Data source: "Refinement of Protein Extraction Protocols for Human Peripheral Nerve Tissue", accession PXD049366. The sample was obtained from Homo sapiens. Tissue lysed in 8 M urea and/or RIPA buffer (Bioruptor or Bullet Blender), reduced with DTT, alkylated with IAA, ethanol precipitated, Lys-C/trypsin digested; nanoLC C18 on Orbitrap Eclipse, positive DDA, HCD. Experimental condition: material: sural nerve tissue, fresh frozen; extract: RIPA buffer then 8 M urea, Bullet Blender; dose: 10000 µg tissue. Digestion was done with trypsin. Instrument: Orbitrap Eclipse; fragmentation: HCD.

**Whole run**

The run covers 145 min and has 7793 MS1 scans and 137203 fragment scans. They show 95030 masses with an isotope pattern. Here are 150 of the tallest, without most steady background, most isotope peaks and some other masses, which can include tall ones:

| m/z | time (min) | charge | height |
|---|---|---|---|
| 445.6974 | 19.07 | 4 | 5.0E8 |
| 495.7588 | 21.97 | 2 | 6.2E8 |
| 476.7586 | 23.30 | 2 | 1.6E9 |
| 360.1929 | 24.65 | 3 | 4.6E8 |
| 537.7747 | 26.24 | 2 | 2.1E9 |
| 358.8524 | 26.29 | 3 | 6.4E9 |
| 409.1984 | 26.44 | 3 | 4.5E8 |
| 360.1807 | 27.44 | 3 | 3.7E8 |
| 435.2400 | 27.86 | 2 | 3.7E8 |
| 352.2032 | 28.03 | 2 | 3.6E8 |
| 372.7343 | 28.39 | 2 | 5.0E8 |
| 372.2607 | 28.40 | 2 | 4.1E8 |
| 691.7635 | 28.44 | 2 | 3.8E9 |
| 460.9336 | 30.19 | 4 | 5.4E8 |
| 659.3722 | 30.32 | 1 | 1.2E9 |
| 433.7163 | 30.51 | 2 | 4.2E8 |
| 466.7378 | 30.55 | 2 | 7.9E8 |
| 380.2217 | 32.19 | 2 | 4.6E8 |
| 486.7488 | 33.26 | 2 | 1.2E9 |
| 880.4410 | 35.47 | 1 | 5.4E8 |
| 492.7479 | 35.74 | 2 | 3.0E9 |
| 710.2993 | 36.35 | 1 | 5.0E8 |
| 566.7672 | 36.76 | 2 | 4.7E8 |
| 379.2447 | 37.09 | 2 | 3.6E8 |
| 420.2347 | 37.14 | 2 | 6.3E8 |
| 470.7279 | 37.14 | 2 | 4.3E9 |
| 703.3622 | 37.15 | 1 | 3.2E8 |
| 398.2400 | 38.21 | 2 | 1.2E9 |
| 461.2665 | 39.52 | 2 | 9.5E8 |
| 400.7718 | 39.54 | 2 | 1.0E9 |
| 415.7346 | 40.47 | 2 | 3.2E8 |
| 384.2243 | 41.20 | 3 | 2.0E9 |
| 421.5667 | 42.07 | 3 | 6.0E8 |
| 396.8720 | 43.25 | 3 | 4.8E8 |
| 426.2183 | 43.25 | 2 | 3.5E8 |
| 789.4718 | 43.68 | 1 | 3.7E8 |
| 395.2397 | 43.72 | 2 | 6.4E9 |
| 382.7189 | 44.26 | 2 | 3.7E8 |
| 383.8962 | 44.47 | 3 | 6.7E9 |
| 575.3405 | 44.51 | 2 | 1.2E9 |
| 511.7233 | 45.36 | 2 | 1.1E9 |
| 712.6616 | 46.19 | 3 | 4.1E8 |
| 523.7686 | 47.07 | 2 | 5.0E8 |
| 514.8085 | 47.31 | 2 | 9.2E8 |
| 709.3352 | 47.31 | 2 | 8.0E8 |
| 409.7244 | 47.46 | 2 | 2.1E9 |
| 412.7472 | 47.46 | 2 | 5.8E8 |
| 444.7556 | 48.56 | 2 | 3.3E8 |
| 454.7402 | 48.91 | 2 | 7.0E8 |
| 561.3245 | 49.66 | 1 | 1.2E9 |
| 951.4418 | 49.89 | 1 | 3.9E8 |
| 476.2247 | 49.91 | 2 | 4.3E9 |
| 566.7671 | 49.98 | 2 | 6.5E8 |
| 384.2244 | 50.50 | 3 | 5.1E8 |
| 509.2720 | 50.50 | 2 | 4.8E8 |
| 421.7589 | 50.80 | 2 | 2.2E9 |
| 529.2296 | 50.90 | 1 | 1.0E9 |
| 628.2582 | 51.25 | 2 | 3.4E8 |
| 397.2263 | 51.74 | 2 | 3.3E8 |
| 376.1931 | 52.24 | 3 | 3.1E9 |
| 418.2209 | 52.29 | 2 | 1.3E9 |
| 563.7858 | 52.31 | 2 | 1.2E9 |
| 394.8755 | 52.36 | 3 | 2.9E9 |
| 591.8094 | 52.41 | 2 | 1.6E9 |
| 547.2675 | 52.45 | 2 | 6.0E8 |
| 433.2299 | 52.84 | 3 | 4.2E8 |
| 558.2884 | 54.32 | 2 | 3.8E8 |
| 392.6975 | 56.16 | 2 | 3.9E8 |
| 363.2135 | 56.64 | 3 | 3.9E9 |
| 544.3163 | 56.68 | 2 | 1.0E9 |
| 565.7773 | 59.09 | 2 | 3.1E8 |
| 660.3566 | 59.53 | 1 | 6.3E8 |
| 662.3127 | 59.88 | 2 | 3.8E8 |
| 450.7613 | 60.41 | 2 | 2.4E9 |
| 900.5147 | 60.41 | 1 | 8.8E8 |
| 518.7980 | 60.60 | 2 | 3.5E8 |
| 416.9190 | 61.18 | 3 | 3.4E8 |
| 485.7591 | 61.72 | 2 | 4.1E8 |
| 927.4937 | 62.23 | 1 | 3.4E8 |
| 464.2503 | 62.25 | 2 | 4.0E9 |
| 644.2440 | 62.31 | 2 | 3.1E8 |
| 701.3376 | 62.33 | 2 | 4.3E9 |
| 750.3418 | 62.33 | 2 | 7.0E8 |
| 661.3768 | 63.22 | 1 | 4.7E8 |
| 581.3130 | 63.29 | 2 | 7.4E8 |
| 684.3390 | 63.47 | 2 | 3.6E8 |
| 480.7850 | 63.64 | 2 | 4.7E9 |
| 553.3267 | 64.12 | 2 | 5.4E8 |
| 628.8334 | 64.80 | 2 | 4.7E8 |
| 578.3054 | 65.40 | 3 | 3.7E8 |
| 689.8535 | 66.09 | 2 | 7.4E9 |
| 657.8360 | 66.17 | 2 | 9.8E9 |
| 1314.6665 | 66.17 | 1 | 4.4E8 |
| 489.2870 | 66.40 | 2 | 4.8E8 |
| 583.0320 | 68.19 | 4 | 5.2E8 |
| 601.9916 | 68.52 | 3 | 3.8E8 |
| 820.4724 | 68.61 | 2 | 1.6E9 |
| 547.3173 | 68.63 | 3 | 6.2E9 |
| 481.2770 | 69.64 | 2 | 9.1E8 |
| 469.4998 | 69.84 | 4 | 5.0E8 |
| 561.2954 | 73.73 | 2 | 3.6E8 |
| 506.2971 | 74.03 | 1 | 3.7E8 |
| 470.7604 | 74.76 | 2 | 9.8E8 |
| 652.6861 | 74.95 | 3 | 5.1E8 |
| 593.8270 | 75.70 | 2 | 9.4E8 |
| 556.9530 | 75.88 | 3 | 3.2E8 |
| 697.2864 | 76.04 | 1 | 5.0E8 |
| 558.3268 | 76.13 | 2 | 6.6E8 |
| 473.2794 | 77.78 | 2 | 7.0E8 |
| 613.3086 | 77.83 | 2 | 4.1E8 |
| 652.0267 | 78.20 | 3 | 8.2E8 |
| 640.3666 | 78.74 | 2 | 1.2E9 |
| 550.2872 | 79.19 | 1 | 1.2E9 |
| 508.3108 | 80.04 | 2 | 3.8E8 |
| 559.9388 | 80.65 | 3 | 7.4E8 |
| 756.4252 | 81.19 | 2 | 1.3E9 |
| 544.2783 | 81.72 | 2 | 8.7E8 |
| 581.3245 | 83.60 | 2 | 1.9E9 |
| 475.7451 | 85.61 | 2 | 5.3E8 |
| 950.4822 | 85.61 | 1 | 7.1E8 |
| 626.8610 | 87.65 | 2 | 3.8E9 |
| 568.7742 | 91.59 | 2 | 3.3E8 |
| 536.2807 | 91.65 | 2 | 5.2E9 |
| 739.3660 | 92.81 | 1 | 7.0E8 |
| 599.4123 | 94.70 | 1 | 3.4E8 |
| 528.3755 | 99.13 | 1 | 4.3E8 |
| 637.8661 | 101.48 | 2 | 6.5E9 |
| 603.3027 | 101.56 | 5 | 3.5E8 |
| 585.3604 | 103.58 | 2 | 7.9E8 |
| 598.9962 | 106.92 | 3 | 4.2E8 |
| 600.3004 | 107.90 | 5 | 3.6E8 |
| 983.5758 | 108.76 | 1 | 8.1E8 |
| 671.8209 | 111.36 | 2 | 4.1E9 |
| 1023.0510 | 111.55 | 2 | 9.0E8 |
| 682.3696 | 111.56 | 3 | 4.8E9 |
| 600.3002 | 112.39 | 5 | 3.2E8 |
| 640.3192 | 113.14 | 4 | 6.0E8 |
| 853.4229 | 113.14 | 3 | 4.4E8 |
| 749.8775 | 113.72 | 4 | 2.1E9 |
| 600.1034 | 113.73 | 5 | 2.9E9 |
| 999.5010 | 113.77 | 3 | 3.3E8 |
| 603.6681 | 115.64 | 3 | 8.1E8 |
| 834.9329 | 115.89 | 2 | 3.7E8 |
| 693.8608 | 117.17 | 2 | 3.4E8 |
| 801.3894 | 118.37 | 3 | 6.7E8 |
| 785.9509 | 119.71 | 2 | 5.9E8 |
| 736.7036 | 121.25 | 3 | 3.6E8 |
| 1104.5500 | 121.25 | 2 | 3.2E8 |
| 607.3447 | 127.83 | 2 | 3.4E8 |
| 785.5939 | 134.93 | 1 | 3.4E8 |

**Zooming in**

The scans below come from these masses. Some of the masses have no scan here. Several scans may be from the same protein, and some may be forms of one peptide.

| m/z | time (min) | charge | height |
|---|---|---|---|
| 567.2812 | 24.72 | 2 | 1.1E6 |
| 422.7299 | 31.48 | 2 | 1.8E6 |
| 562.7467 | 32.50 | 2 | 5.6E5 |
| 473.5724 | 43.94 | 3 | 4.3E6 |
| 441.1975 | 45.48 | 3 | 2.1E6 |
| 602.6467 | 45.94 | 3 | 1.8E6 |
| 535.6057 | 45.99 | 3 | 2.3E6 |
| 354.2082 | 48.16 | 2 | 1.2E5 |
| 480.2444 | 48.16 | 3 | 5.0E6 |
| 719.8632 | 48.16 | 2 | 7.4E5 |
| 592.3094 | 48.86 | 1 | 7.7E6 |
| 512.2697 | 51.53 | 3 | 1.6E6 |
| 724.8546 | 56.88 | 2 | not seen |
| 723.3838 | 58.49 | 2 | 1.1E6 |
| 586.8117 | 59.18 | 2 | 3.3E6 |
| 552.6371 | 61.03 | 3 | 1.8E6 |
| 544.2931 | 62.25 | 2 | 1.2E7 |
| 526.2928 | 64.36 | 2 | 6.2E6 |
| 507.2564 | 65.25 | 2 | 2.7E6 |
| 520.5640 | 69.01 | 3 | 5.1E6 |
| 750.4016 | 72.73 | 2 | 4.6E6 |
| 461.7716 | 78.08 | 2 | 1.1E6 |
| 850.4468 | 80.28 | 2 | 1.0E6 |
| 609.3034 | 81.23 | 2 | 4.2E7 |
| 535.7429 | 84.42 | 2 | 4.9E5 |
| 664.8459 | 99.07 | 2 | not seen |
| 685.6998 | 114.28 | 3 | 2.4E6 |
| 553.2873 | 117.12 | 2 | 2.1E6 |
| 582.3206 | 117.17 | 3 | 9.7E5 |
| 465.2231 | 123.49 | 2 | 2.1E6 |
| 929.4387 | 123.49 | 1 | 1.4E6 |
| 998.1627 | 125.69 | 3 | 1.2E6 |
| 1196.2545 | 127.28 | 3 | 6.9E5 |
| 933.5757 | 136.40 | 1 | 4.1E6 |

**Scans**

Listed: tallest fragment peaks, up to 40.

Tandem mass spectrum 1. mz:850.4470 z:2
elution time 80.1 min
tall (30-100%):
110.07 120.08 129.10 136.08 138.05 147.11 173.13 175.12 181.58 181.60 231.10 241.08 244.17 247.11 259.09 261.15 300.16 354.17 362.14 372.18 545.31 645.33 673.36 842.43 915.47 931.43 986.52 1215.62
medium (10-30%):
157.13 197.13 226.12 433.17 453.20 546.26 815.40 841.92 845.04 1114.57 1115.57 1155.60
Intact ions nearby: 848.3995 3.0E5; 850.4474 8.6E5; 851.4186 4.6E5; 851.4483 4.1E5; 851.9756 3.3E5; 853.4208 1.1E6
Identified fragments: y1-H2O+ = 129.10, y1+ = 147.11, a2+ = 231.10, b2-H2O+ = 241.08, b2+ = 259.09, y2+ = 261.15, b3-H2O+ = 354.17, b3+ = 372.18, y5+ = 545.31, y6+ = 673.36, y8+ = 915.47, y9+ = 986.52, y10+ = 1114.57, y10+ iso1 = 1115.57, b10+ = 1155.60, y11+ = 1215.62
Candidates:
1. EELLTQAEIQGNINK: 0.99

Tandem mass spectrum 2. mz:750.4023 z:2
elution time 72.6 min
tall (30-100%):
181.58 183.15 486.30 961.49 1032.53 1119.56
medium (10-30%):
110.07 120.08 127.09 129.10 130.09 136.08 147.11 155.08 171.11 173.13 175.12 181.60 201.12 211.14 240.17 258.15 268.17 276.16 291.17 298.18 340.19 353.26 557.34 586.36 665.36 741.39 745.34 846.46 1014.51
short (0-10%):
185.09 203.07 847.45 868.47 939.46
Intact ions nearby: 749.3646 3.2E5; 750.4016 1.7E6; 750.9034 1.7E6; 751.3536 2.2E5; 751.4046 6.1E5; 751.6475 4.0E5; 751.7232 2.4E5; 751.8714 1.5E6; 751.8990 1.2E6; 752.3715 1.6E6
Identified fragments: internal GP-CO = 127.09, y1-H2O+ = 129.10, y1-NH3+ = 130.09, y1+ = 147.11, internal GP = 155.08, b2+ = 171.11, internal IS-CO = 173.13, internal PI-CO = 183.15, internal IS = 201.12, internal DS = 203.07, internal PI = 211.14, a3+ = 240.17, y2-H2O+ = 258.15, b3+ = 268.17, y2+ = 276.16, internal PIS = 298.18, internal PLE = 340.19, y4+ = 486.30, y5+ = 557.34, y13++ = 665.36, b8+ = 741.39, y8+ = 846.46, y9+ = 961.49, b11+ = 1014.51, y10+ = 1032.53, y11+ = 1119.56
Candidates:
1. LGPISADSTTAPLEK: 0.99

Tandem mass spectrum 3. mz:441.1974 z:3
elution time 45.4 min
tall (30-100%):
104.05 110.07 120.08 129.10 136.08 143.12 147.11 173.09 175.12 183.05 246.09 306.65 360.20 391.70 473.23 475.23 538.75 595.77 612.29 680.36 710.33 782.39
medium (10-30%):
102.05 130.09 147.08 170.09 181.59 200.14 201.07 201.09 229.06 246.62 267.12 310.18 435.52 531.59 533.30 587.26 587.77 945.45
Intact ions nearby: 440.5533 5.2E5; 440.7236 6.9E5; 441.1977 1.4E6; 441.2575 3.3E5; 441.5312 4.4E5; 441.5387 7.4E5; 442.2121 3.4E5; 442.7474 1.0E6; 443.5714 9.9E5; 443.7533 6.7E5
Identified fragments: immonium M = 104.05, immonium H = 110.07, immonium Y = 136.08, y1+ = 175.12, b2-NH3+ = 229.06, b2+ = 246.09, y5++ = 306.65, y3+ = 360.20, y7++ = 391.70, prec-NH3+++ = 435.52, y8++ = 473.23, y4+ = 475.23, y9++ = 538.75, y10-NH3++ = 587.26, y10++ = 595.77, y5+ = 612.29, y7+ = 782.39, y8+ = 945.45
Candidates:
1. MNMYGLHDGQR: 0.99

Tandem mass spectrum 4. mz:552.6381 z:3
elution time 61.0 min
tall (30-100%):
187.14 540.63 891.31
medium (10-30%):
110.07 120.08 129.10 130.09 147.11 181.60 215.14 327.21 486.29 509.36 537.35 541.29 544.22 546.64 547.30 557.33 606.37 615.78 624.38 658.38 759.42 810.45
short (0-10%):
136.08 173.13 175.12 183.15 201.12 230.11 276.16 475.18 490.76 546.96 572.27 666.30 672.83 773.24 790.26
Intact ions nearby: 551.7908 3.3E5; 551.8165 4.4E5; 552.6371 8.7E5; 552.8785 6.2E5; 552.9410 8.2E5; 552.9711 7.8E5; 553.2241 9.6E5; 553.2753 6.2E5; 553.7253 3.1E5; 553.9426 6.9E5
Against scan 2, the neutral mass is about 156.10 Da heavier. Shared peaks include scan 2's y1+, y2+, y4+ and y5+. Moved by the same mass: scan 2's b2+ to 327.21 (b3+ here).
Identified fragments: y1-H2O+ = 129.10, y1-NH3+ = 130.09, y1+ = 147.11, y2+ = 276.16, b3+ = 327.21, y4+ = 486.29, b10-H2O++ = 490.76, a5+ = 509.36, b5+ = 537.35, prec-H2O+++ = 546.64, prec-NH3+++ = 546.96, prec-NH3+++ iso1 = 547.30, y5+ = 557.33, b6-H2O+ = 606.37, b6+ = 624.38, y6+ = 658.38, y7+ = 759.42, b8+ = 810.45
Candidates:
1. RLGPISADSTTAPLEK: 0.99

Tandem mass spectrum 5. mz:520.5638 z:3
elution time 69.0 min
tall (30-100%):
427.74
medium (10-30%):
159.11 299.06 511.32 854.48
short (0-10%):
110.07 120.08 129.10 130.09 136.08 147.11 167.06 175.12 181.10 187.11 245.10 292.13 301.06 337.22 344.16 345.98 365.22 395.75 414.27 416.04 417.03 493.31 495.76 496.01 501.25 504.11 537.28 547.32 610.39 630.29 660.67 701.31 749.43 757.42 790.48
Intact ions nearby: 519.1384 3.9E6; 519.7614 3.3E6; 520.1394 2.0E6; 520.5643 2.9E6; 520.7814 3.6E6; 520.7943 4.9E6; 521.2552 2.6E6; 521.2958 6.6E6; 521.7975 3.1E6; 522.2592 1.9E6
Identified fragments: immonium H = 110.07, immonium F = 120.08, immonium Y = 136.08, y1+ = 175.12, y3+ = 501.25, y4+ = 630.29, y5+ = 701.31
Candidates:
1. DSFHVDSAAEYYR: 0.65

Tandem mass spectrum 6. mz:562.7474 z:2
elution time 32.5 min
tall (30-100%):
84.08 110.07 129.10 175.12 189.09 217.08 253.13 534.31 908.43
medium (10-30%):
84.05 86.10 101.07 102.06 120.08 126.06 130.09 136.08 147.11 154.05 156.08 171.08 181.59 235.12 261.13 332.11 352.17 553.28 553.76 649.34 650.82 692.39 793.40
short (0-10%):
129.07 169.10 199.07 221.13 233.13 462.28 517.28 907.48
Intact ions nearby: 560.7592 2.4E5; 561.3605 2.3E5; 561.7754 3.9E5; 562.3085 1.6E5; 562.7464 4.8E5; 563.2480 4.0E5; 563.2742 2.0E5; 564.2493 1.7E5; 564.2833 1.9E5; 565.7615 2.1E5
Identified fragments: immonium E-H2O = 84.05, immonium E = 102.06, immonium Y = 136.08, y1+ = 175.12, a2+ = 189.09, b2-H2O+ = 199.07, b2+ = 217.08, internal PY-CO = 233.13, internal PY = 261.13, b3+ = 332.11, y4-NH3+ = 517.28, y4+ = 534.31, prec-H2O++ = 553.76, y5+ = 649.34, y7+ = 793.40, y8+ = 908.43
Candidates:
1. SEDGSDPYVR: 0.99

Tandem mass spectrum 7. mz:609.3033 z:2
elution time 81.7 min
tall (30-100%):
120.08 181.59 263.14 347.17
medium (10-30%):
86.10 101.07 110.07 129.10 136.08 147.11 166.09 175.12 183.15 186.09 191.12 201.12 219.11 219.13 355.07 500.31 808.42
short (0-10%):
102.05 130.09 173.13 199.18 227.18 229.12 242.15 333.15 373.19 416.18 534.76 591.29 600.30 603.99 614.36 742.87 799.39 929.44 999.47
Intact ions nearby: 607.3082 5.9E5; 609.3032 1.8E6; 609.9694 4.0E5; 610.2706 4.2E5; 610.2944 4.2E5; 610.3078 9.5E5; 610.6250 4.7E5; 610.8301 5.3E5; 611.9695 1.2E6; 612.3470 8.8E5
Identified fragments: immonium L/I = 86.10, immonium Q = 101.07, immonium E = 102.05, b2+ = 186.09, y2-H2O+ = 201.12, y2+ = 219.13, b4+ = 416.18, y5+ = 500.31, prec-H2O++ = 600.30, y6+ = 614.36, b10+ = 999.47
Candidates:
1. GQETSTNPIASI: 0.85

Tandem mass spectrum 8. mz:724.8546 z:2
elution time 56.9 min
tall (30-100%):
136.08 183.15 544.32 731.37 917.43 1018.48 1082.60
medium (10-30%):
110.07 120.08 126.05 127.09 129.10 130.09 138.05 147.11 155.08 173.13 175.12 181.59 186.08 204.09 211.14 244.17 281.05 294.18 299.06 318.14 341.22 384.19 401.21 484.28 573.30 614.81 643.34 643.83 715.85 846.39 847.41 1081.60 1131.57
Identified fragments: internal GP-CO = 127.09, immonium Y = 136.08, internal GP = 155.08, y1+ = 175.12, internal PL-CO = 183.15, internal PL = 211.14, b3+ = 318.14, y3-NH3+ = 384.19, y3+ = 401.21, y5+ = 573.30, y12++ = 614.81, prec-H2O++ = 715.85, y7+ = 731.37, y8+ = 846.39, y9+ = 917.43, y10+ = 1018.48, y11+ = 1131.57
Candidates:
1. YGPLTADGTTAPER: 0.99

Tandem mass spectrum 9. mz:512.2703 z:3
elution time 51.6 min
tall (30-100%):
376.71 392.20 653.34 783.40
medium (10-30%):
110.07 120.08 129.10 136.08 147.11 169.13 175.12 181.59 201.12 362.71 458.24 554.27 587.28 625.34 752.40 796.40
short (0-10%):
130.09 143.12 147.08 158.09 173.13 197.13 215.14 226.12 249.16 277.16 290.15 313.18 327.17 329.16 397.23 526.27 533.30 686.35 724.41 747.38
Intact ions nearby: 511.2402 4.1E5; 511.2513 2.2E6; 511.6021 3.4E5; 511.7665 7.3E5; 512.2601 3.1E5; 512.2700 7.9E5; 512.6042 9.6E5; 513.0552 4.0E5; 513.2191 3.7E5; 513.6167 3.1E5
Identified fragments: y1-NH3+ = 158.09, internal VP-CO = 169.13, y1+ = 175.12, internal VP = 197.13, internal PQ = 226.12, b6++ = 327.17, b3+ = 329.16, b7++ = 376.71, y7++ = 392.20, y4+ = 458.24, a5+ = 526.27, b5+ = 554.27, y5+ = 587.28, a6+ = 625.34, b6+ = 653.34, y6+ = 686.35, a7+ = 724.41, b7+ = 752.40, y7+ = 783.40
Candidates:
1. DGRPQVVPVEGPER: 0.99

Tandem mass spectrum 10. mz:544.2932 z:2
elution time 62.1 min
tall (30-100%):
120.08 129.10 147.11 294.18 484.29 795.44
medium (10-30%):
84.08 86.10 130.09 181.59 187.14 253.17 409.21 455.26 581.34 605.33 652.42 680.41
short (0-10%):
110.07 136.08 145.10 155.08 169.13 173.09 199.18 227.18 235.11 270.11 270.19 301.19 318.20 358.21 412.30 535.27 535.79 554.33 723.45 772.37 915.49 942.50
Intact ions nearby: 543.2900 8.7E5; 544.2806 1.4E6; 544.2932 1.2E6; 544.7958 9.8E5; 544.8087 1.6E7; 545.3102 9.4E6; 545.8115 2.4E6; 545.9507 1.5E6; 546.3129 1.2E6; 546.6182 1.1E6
Identified fragments: immonium K-NH3 = 84.08, immonium F = 120.08, y1-H2O+ = 129.10, y1-NH3+ = 130.09, a2+ = 145.10, y1+ = 147.11, b2-H2O+ = 155.08, b2+ = 173.09, b3-H2O+ = 270.11, y3+ = 301.19, y4+ = 358.21, y5+ = 455.26, y6+ = 554.33, y9+ = 915.49
Candidates:
1. ATDFVVPGPGK: 0.99

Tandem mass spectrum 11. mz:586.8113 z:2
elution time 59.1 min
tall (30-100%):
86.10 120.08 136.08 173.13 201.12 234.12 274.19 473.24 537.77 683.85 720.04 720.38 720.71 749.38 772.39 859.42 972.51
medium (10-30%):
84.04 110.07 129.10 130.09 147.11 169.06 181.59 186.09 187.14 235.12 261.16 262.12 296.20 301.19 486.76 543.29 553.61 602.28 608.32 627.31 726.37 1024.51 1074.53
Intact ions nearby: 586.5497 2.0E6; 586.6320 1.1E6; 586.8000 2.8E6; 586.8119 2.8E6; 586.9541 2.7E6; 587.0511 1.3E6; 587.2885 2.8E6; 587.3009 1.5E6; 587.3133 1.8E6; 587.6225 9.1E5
Identified fragments: immonium E-H2O = 84.04, immonium L/I = 86.10, y1-H2O+ = 129.10, y1-NH3+ = 130.09, y1+ = 147.11, a2+ = 173.13, b2+ = 201.12, y2+ = 261.16, b3-H2O+ = 296.20, y4+ = 473.24, y9++ = 486.76, y5+ = 602.28, y7+ = 772.39, y8+ = 859.42, y9+ = 972.51
Candidates:
1. VTISGLEPDNK: 0.99

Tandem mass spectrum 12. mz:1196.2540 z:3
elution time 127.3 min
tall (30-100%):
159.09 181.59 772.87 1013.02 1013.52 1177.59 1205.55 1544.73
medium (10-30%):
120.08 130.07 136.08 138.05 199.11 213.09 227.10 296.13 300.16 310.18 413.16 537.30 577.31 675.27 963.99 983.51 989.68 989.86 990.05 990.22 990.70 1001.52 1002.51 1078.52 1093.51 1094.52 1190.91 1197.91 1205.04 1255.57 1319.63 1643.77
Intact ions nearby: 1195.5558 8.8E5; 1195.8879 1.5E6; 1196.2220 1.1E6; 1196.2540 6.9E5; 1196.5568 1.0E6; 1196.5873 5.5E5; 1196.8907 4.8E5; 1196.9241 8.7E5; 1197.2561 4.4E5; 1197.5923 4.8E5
Identified fragments: immonium F = 120.08, immonium Y = 136.08, immonium W = 159.09, b3+ = 300.16, y2+ = 310.18, internal PEGE = 413.16, y4+ = 537.30, y13++ = 772.87, b10-H2O+ = 983.51, b10+ = 1001.52, y13+ = 1544.73
Candidates:
1. LGELTVTDATPDSVGLSWTVPEGEFDSFVVQYK: 0.60

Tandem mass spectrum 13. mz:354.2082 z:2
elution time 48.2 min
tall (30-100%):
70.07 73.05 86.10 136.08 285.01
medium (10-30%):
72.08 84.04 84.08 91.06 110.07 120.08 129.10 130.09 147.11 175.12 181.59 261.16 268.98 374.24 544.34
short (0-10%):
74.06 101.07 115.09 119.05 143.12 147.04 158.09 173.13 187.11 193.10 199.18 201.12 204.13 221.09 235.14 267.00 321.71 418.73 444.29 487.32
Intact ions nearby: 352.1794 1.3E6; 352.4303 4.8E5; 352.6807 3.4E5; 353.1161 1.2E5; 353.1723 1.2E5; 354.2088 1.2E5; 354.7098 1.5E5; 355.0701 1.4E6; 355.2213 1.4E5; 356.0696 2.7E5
Identified fragments: immonium K-NH3 = 84.08, immonium L/I = 86.10, y1-H2O+ = 129.10, y1-NH3+ = 130.09, immonium Y = 136.08, y1+ = 147.11, y2-NH3+ = 187.11, a2+ = 193.10, y2+ = 204.13, b2+ = 221.09, y3+ = 261.16, y4+ = 374.24, y5+ = 487.32, y6+ = 544.34
Candidates:
1. YGLLGGK: 0.99

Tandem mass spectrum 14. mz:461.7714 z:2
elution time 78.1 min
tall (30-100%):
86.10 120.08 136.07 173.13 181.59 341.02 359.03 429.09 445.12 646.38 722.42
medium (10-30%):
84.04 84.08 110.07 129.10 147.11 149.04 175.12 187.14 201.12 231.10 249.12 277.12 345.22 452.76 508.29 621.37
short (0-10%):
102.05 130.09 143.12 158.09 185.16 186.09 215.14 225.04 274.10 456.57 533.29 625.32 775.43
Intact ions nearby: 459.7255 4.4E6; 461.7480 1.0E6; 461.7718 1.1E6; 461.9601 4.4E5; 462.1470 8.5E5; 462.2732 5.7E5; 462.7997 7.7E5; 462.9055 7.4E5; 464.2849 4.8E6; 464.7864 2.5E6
Identified fragments: immonium L/I = 86.10, immonium Y = 136.07, y1-NH3+ = 158.09, a2+ = 173.13, y1+ = 175.12, b2+ = 201.12, y3+ = 345.22, prec-H2O++ = 452.76, y4+ = 508.29, y5+ = 621.37, y6+ = 722.42
Candidates:
1. SLTLYGLR: 0.99

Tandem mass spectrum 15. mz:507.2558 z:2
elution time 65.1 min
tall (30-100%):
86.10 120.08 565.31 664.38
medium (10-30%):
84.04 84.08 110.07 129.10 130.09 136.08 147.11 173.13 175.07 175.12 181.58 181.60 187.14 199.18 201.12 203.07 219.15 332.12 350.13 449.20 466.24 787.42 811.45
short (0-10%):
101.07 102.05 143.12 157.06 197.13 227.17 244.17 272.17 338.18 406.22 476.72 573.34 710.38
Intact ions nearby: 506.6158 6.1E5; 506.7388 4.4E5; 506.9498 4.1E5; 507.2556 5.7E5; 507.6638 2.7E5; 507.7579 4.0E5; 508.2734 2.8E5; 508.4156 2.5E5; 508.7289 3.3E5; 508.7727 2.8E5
Identified fragments: immonium Q-NH3 = 84.04, immonium Q = 101.07, immonium F = 120.08, immonium Y = 136.08, a2+ = 175.07, y1+ = 175.12, b2+ = 203.07, b3-H2O+ = 332.12, y2+ = 338.18, b3+ = 350.13, y6++ = 406.22, b4+ = 449.20, y3+ = 466.24, y4+ = 565.31, y5+ = 664.38, y6+ = 811.45
Candidates:
1. DSFVVQYR: 0.99

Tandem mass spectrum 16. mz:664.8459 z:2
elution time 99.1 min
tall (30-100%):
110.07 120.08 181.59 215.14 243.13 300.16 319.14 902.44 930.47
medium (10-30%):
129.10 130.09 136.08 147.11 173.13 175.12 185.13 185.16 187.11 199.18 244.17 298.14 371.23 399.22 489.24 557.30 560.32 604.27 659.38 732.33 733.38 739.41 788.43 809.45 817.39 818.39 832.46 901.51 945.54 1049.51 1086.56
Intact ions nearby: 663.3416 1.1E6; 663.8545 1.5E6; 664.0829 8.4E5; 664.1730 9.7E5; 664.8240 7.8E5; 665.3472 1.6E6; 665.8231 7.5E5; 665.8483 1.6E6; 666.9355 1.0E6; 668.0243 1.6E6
Identified fragments: immonium H = 110.07, immonium Y = 136.08, a2+ = 215.14, b2+ = 243.13, b3+ = 300.16, y2+ = 319.14, a4+ = 371.23, b4+ = 399.22, y7+ = 817.39, y8+ = 930.47, y10+ = 1086.56
Candidates:
1. LEGVLAEVAQHY: 0.85

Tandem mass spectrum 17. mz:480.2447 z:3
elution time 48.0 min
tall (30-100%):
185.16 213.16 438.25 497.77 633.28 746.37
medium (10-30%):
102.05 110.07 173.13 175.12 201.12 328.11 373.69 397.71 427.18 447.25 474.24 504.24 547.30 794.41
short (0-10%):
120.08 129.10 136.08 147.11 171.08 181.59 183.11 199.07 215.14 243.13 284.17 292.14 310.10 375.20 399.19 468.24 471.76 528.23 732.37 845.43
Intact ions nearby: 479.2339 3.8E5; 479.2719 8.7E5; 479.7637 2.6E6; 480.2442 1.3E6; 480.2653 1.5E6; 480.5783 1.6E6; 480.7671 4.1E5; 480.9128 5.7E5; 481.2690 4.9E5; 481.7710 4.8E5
Identified fragments: a1+ = 102.05, immonium H = 110.07, y1-H2O+ = 129.10, y1+ = 147.11, b2-H2O+ = 199.07, y2+ = 284.17, internal PGH = 292.14, b3-H2O+ = 328.11, y8++ = 397.71, b4-H2O+ = 427.18, y4+ = 438.25, y9++ = 447.25, prec-H2O+++ = 474.24, y10++ = 497.77, b5-H2O+ = 528.23, y11++ = 547.30, y8+ = 794.41
Candidates:
1. ESEVTVGGLEPGHK: 0.99
Apparently also in the isolation window: LVIEEAER, charge 2, m/z 479.76; its peaks: y1+ = 175.12, b2+ = 213.16, y3+ = 375.20, y4+ = 504.24, y5+ = 633.28, y6+ = 746.37, y7+ = 845.43

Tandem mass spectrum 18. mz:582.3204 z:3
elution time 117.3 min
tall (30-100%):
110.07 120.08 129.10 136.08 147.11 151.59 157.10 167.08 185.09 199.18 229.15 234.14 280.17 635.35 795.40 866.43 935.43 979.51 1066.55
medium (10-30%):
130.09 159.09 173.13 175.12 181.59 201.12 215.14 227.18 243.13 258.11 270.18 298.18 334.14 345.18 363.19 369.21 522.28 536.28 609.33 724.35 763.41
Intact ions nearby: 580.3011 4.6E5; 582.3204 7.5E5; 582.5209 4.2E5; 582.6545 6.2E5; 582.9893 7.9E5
Identified fragments: immonium F = 120.08, a2+ = 129.10, y1-NH3+ = 130.09, y1+ = 147.11, b2+ = 157.10, b3+ = 270.18, y4+ = 536.28, y5+ = 635.35, y6+ = 763.41
Candidates:
1. GVLLEIEDLQVNQFK: 0.90

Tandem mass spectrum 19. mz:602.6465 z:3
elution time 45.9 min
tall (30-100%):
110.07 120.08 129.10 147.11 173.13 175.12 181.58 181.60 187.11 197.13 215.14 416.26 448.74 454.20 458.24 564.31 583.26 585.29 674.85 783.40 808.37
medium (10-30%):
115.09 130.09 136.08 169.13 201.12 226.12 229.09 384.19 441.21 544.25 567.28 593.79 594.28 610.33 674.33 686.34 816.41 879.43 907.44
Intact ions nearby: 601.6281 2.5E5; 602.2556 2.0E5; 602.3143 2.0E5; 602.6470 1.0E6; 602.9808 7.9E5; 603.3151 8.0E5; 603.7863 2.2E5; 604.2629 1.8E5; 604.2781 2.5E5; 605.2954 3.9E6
Relative to scan 9, this peptide measures about 271.13 Da heavier. Recurring here: scan 9's y1+, y4+, y6+ and y7+.
Identified fragments: y1+ = 175.12, y3-NH3+ = 384.19, y4-NH3+ = 441.21, y4+ = 458.24, y15+++ = 564.31, b5-NH3+ = 583.26, b11++ = 610.33, b12++ = 674.85, y6+ = 686.34, y7+ = 783.40, b7-NH3+ = 808.37, b15++ = 816.41, b8-NH3+ = 907.44
Candidates:
1. DRDGRPQVVPVEGPER: 0.90

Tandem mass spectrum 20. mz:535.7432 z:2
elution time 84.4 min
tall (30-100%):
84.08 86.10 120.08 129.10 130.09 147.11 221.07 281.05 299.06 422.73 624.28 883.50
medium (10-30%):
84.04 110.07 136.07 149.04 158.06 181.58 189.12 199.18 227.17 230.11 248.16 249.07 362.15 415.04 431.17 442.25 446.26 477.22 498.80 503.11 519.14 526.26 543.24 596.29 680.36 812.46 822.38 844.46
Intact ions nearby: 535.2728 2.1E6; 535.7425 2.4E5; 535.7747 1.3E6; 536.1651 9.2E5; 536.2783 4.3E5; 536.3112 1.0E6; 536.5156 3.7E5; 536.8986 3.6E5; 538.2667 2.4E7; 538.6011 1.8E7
Identified fragments: immonium E-H2O = 84.04, immonium F = 120.08, immonium Y = 136.07, b6+ = 543.24
Candidates:
1. AGDEAVFAQY: 0.40
2. M[+15.9949]ENEEFKK: 0.05
The fragments do not clearly separate these candidates.

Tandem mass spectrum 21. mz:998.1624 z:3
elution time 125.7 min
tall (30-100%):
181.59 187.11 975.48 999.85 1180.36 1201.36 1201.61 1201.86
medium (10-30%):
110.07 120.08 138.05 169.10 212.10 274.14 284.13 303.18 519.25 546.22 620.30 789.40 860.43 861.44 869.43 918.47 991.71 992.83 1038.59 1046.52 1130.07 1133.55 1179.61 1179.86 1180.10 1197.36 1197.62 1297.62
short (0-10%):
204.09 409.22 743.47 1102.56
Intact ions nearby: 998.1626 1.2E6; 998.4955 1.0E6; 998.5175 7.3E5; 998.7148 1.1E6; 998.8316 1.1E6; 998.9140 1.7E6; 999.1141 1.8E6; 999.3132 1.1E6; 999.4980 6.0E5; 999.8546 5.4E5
Identified fragments: immonium F = 120.08, internal APD = 284.13, y2+ = 303.18, y4+ = 519.25, internal PDAFD = 546.22, y5+ = 620.30, b7+ = 789.40, b8+ = 860.43, y7+ = 861.44, y8+ = 918.47, y9+ = 975.48, y10+ = 1046.52, y21++ = 1102.56, y11+ = 1133.55
Candidates:
1. YMNPAIVAPDAFDIIDLSAGGQLTTDQR: 0.90

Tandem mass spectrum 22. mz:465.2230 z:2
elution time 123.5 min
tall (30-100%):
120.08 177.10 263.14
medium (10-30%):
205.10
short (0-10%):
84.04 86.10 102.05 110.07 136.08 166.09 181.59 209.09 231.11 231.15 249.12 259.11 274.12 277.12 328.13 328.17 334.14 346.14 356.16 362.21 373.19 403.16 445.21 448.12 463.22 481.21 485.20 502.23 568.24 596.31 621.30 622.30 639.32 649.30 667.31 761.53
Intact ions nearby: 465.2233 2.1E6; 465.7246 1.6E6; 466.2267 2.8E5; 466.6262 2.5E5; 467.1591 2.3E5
Identified fragments: immonium E-H2O = 84.04, immonium E = 102.05, immonium F = 120.08, y1+ = 166.09, a2+ = 177.10, b2+ = 205.10, internal FE-CO = 249.12, internal FE-H2O = 259.11, y2+ = 263.14, internal FE = 277.12, b3+ = 334.14, y3+ = 362.21, internal EFSV = 463.22, b4+ = 481.21, b5+ = 568.24, y5+ = 596.31, a6+ = 639.32, b6-H2O+ = 649.30, b6+ = 667.31
Candidates:
1. GFEFSVPF: 0.99

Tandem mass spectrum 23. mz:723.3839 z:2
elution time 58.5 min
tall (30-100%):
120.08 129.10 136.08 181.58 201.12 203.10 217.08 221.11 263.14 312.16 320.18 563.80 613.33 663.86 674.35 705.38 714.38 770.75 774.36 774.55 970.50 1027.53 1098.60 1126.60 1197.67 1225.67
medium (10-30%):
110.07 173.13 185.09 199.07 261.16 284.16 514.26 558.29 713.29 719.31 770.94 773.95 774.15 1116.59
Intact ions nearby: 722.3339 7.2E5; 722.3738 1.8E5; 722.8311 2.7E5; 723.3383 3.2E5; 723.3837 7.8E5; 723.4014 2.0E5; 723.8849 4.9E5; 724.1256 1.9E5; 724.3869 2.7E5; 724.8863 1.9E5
Identified fragments: internal VT-CO = 173.13, b2-H2O+ = 199.07, internal VT = 201.12, y2-H2O+ = 203.10, b2+ = 217.08, y2+ = 221.11, b3-H2O+ = 312.16, y3+ = 320.18, b10++ = 514.26, b11++ = 563.80, b12++ = 613.33, b13++ = 663.86, b6+ = 674.35, prec-H2O++ = 714.38, b9+ = 970.50, b10+ = 1027.53, y11-H2O+ = 1098.60, y11+ = 1116.59, b11+ = 1126.60, a12+ = 1197.67, b12+ = 1225.67
Candidates:
1. DTLTSRPAQGVVTT: 0.99

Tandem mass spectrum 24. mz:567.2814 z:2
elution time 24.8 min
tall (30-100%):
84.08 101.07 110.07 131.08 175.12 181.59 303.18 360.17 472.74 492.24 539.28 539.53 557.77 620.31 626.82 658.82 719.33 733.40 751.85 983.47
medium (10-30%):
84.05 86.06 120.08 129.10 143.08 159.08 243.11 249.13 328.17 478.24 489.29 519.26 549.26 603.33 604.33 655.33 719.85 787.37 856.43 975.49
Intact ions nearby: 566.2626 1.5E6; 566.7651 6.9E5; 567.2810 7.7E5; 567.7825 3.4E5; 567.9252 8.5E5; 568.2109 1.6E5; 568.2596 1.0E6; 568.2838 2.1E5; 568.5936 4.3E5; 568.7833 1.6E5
Relative to scan 21, this peptide measures about 1858.92 Da lighter. The peaks in common include scan 21's y2+, y4+, y5+ and y9+.
Identified fragments: immonium Q-NH3 = 84.05, immonium Q = 101.07, a2+ = 131.08, b2+ = 159.08, y1+ = 175.12, internal GGQ = 243.11, y2+ = 303.18, y4+ = 519.26, y5+ = 620.31, y6+ = 733.40, y9+ = 975.49
Candidates:
1. SAGGQLTTDQR: 0.99

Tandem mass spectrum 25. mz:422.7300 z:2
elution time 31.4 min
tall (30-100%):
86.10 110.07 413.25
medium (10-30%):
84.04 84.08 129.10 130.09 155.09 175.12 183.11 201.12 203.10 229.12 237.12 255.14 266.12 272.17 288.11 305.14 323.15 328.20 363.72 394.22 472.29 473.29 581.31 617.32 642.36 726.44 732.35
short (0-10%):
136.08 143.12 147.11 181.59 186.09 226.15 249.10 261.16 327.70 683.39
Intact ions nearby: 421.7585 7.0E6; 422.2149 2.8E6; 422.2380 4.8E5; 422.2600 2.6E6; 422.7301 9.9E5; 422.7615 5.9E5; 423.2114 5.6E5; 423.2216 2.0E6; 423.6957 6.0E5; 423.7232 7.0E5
Identified fragments: immonium E-H2O = 84.04, immonium L/I = 86.10, y1+ = 175.12, b2+ = 203.10, y2-NH3+ = 255.14, y2+ = 272.17, y6+ = 642.36
Candidates:
1. TTGLEAPR: 0.35

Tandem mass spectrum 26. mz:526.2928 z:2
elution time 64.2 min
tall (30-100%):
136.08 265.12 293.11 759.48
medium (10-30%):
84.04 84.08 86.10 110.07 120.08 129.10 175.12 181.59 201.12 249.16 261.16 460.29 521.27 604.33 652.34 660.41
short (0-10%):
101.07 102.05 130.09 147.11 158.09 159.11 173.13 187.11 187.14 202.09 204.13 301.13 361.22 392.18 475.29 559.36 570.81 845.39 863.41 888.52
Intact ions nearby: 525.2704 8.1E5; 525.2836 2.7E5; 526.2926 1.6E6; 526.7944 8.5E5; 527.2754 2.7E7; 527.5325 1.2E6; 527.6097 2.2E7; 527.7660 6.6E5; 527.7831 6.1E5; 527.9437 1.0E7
Identified fragments: immonium E-H2O = 84.04, immonium E = 102.05, immonium Y = 136.08, y1-NH3+ = 158.09, internal VS-CO = 159.11, internal VT-CO = 173.13, y1+ = 175.12, internal VS = 187.11, internal VT = 201.12, a2+ = 265.12, b2+ = 293.11, y3+ = 361.22, b3+ = 392.18, y4+ = 460.29, y5+ = 559.36, y6+ = 660.41, y7+ = 759.48, y8+ = 888.52
Candidates:
1. YEVTVVSVR: 0.99

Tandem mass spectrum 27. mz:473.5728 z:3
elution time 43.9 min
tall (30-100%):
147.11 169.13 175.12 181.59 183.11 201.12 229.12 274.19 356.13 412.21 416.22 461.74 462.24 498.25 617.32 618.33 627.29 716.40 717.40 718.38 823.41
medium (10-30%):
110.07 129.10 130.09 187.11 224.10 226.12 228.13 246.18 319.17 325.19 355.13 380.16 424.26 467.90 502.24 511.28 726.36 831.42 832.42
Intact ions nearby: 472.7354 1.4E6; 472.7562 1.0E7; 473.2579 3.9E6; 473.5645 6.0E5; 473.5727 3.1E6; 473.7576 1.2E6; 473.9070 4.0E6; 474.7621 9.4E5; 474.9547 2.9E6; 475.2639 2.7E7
Identified fragments: immonium H = 110.07, y1+ = 175.12, internal PQV = 325.19, b4-H2O+ = 380.16, y7++ = 412.21, y11+++ = 416.22, internal PQVV = 424.26, y8++ = 461.74, prec-NH3+++ = 467.90, y4+ = 498.25, y9++ = 511.28, y5+ = 627.29, y6+ = 726.36, y7+ = 823.41
Candidates:
1. DGPQVVPVEGHER: 0.99

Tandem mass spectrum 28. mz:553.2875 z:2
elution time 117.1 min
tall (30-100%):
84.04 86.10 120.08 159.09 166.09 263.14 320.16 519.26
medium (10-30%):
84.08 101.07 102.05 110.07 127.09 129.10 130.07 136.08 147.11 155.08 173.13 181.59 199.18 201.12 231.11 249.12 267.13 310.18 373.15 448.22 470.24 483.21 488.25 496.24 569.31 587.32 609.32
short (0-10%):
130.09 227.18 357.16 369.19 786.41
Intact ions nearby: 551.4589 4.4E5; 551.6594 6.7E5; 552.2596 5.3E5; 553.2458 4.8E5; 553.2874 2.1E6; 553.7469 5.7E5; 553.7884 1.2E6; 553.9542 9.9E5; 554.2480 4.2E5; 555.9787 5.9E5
Identified fragments: immonium Q-NH3 = 84.04, immonium L/I = 86.10, immonium Q = 101.07, immonium F = 120.08, internal GP-CO = 127.09, internal GP = 155.08, immonium W = 159.09, y1+ = 166.09, a2+ = 173.13, b2+ = 201.12, y2+ = 263.14, y3+ = 320.16, b3-H2O+ = 369.19, y4+ = 448.22, b4-H2O+ = 470.24, b4+ = 488.25, y5+ = 519.26, b5-H2O+ = 569.31, b5+ = 587.32, b7+ = 786.41
Candidates:
1. LSWTVAQGPF: 0.99

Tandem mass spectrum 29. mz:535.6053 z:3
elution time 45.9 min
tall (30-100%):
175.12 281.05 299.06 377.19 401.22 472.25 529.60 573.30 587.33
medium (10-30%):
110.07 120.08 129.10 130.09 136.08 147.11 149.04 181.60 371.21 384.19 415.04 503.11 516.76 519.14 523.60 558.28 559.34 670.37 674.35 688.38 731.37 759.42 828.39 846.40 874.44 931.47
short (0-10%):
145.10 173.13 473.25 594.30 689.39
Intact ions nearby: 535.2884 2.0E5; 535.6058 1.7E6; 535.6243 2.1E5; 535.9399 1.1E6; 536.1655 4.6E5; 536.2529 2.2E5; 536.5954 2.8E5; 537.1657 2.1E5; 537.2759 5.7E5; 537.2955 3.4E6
Compared with scan 8, the neutral mass is about 156.10 Da heavier. Recurring here: that scan's y1+, y3+, y5+, y7+ and y8+.
Identified fragments: immonium Y = 136.08, y1+ = 175.12, b7-H2O++ = 371.21, b3+ = 377.19, y3-NH3+ = 384.19, y3+ = 401.22, y4+ = 472.25, b10++ = 516.76, prec-H2O+++ = 529.60, b11-H2O++ = 558.28, a5+ = 559.34, y5+ = 573.30, b5+ = 587.33, b6-H2O+ = 670.37, y6+ = 674.35, b6+ = 688.38, y7+ = 731.37, b7+ = 759.42, y8-H2O+ = 828.39, y8+ = 846.40, b8+ = 874.44, b9+ = 931.47
Candidates:
1. RYGPLTADGTTAPER: 0.99

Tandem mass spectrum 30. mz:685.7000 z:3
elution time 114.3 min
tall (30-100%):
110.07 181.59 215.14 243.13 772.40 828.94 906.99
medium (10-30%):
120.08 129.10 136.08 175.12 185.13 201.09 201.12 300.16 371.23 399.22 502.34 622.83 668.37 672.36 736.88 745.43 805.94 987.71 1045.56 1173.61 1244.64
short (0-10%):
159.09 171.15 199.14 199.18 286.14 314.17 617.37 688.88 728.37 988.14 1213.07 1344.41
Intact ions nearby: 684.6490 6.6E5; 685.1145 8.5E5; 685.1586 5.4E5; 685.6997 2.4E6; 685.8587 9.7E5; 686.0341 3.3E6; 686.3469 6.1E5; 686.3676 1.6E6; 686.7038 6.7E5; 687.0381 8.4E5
Relative to scan 16, this peptide measures about 726.40 Da heavier. The peaks in common include that scan's b2+, b3+ and b4+. Shifted by that mass: that scan's y2+ to 1045.56 (y8+ here).
Identified fragments: immonium H = 110.07, immonium Y = 136.08, y1+ = 175.12, internal LA = 185.13, internal AE = 201.09, a2+ = 215.14, b2+ = 243.13, internal EGV = 286.14, b3+ = 300.16, internal LAE = 314.17, a4+ = 371.23, b4+ = 399.22, y4+ = 502.34, y5+ = 617.37, y10++ = 622.83, y11++ = 672.36, y12-NH3++ = 728.37, y12++ = 736.88, y6+ = 745.43, y13++ = 772.40, y14++ = 828.94, y16++ = 906.99, y8+ = 1045.56, y9+ = 1173.61, y10+ = 1244.64
Candidates:
1. LEGVLAEVAQHYQDTLIR: 0.99

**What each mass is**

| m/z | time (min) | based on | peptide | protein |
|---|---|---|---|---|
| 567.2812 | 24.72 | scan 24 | SAGGQLTTDQR | IQGAP1 |
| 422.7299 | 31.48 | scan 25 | TTGLEAPR (only a guess) | TNXB, if the peptide is right |
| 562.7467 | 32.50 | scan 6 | SEDGSDPYVR | ESYT2 |
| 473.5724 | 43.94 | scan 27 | DGPQVVPVEGHER | TNXB |
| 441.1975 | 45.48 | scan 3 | MNMYGLHDGQR | TNXB |
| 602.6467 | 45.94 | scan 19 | DRDGRPQVVPVEGPER | TNXB |
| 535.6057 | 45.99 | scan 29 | RYGPLTADGTTAPER | TNXB |
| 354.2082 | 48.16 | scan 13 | YGLLGGK | TNXB |
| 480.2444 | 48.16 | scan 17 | ESEVTVGGLEPGHK | TNXB |
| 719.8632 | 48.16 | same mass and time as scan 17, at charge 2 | ESEVTVGGLEPGHK | TNXB |
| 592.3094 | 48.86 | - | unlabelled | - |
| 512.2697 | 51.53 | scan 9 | DGRPQVVPVEGPER | TNXB |
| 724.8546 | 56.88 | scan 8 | YGPLTADGTTAPER | TNXB |
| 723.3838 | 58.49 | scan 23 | DTLTSRPAQGVVTT | FN1 |
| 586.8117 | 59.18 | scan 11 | VTISGLEPDNK | TNXB |
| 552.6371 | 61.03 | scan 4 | RLGPISADSTTAPLEK | TNXB |
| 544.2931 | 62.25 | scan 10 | ATDFVVPGPGK | IDH1 |
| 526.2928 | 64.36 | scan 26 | YEVTVVSVR | TNXB |
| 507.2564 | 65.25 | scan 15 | DSFVVQYR | TNXB |
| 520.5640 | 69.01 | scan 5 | DSFHVDSAAEYYR (uncertain) | TNXB, if the peptide is right |
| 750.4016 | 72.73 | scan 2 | LGPISADSTTAPLEK | TNXB |
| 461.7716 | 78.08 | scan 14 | SLTLYGLR | TNXB (or a close relative) |
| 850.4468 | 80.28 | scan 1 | EELLTQAEIQGNINK | IQGAP1 (or a close relative) |
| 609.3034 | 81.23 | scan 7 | GQETSTNPIASI | IDH1 |
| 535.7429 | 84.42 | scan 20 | AGDEAVFAQY (only a guess) | TNXB, if the peptide is right |
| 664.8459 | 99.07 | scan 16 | LEGVLAEVAQHY | IQGAP1 |
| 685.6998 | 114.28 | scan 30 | LEGVLAEVAQHYQDTLIR | IQGAP1 |
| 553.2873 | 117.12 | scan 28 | LSWTVAQGPF | TNXB |
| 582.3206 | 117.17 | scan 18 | GVLLEIEDLQVNQFK | IQGAP1 |
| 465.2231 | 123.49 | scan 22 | GFEFSVPF | TNXB |
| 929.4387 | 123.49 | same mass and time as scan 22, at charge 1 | GFEFSVPF | TNXB |
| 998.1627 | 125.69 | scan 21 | YMNPAIVAPDAFDIIDLSAGGQLTTDQR | IQGAP1 |
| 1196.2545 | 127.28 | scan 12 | LGELTVTDATPDSVGLSWTVPEGEFDSFVVQYK (uncertain) | TNXB, if the peptide is right |
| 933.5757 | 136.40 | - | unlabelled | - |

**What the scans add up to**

- Scans 1, 16, 18, 21, 24 and 30: 6 peptides of Ras GTPase-activating-like protein IQGAP1 (IQGAP1, P46940). These scans cover residues 288-302, 568-585, 1195-1222 and 1572-1586 of its 1657 residues. 1 of the peptides could also come from a close relative.
- Scans 2, 3, 4, 8, 9, 11, 13, 14, 15, 17, 19, 22, 26, 27, 28 and 29: 16 peptides of Tenascin-X (TNXB, P22105). These scans cover residues 1195-1210, 1235-1249, 1279-1288, 1422-1435, 1540-1550, 1712-1724, 2356-2366, 3431-3446, 3477-3484, 3518-3524, 3730-3737, 3821-3829 and 4220-4227 of its 4244 residues. 1 of the peptides could also come from a close relative. Scans 5, 12, 20 and 25 may belong here too.
- Scans 7 and 10: 2 peptides of Isocitrate dehydrogenase [NADP] cytoplasmic (IDH1, O75874). These scans cover residues 141-151 and 322-333 of its 414 residues.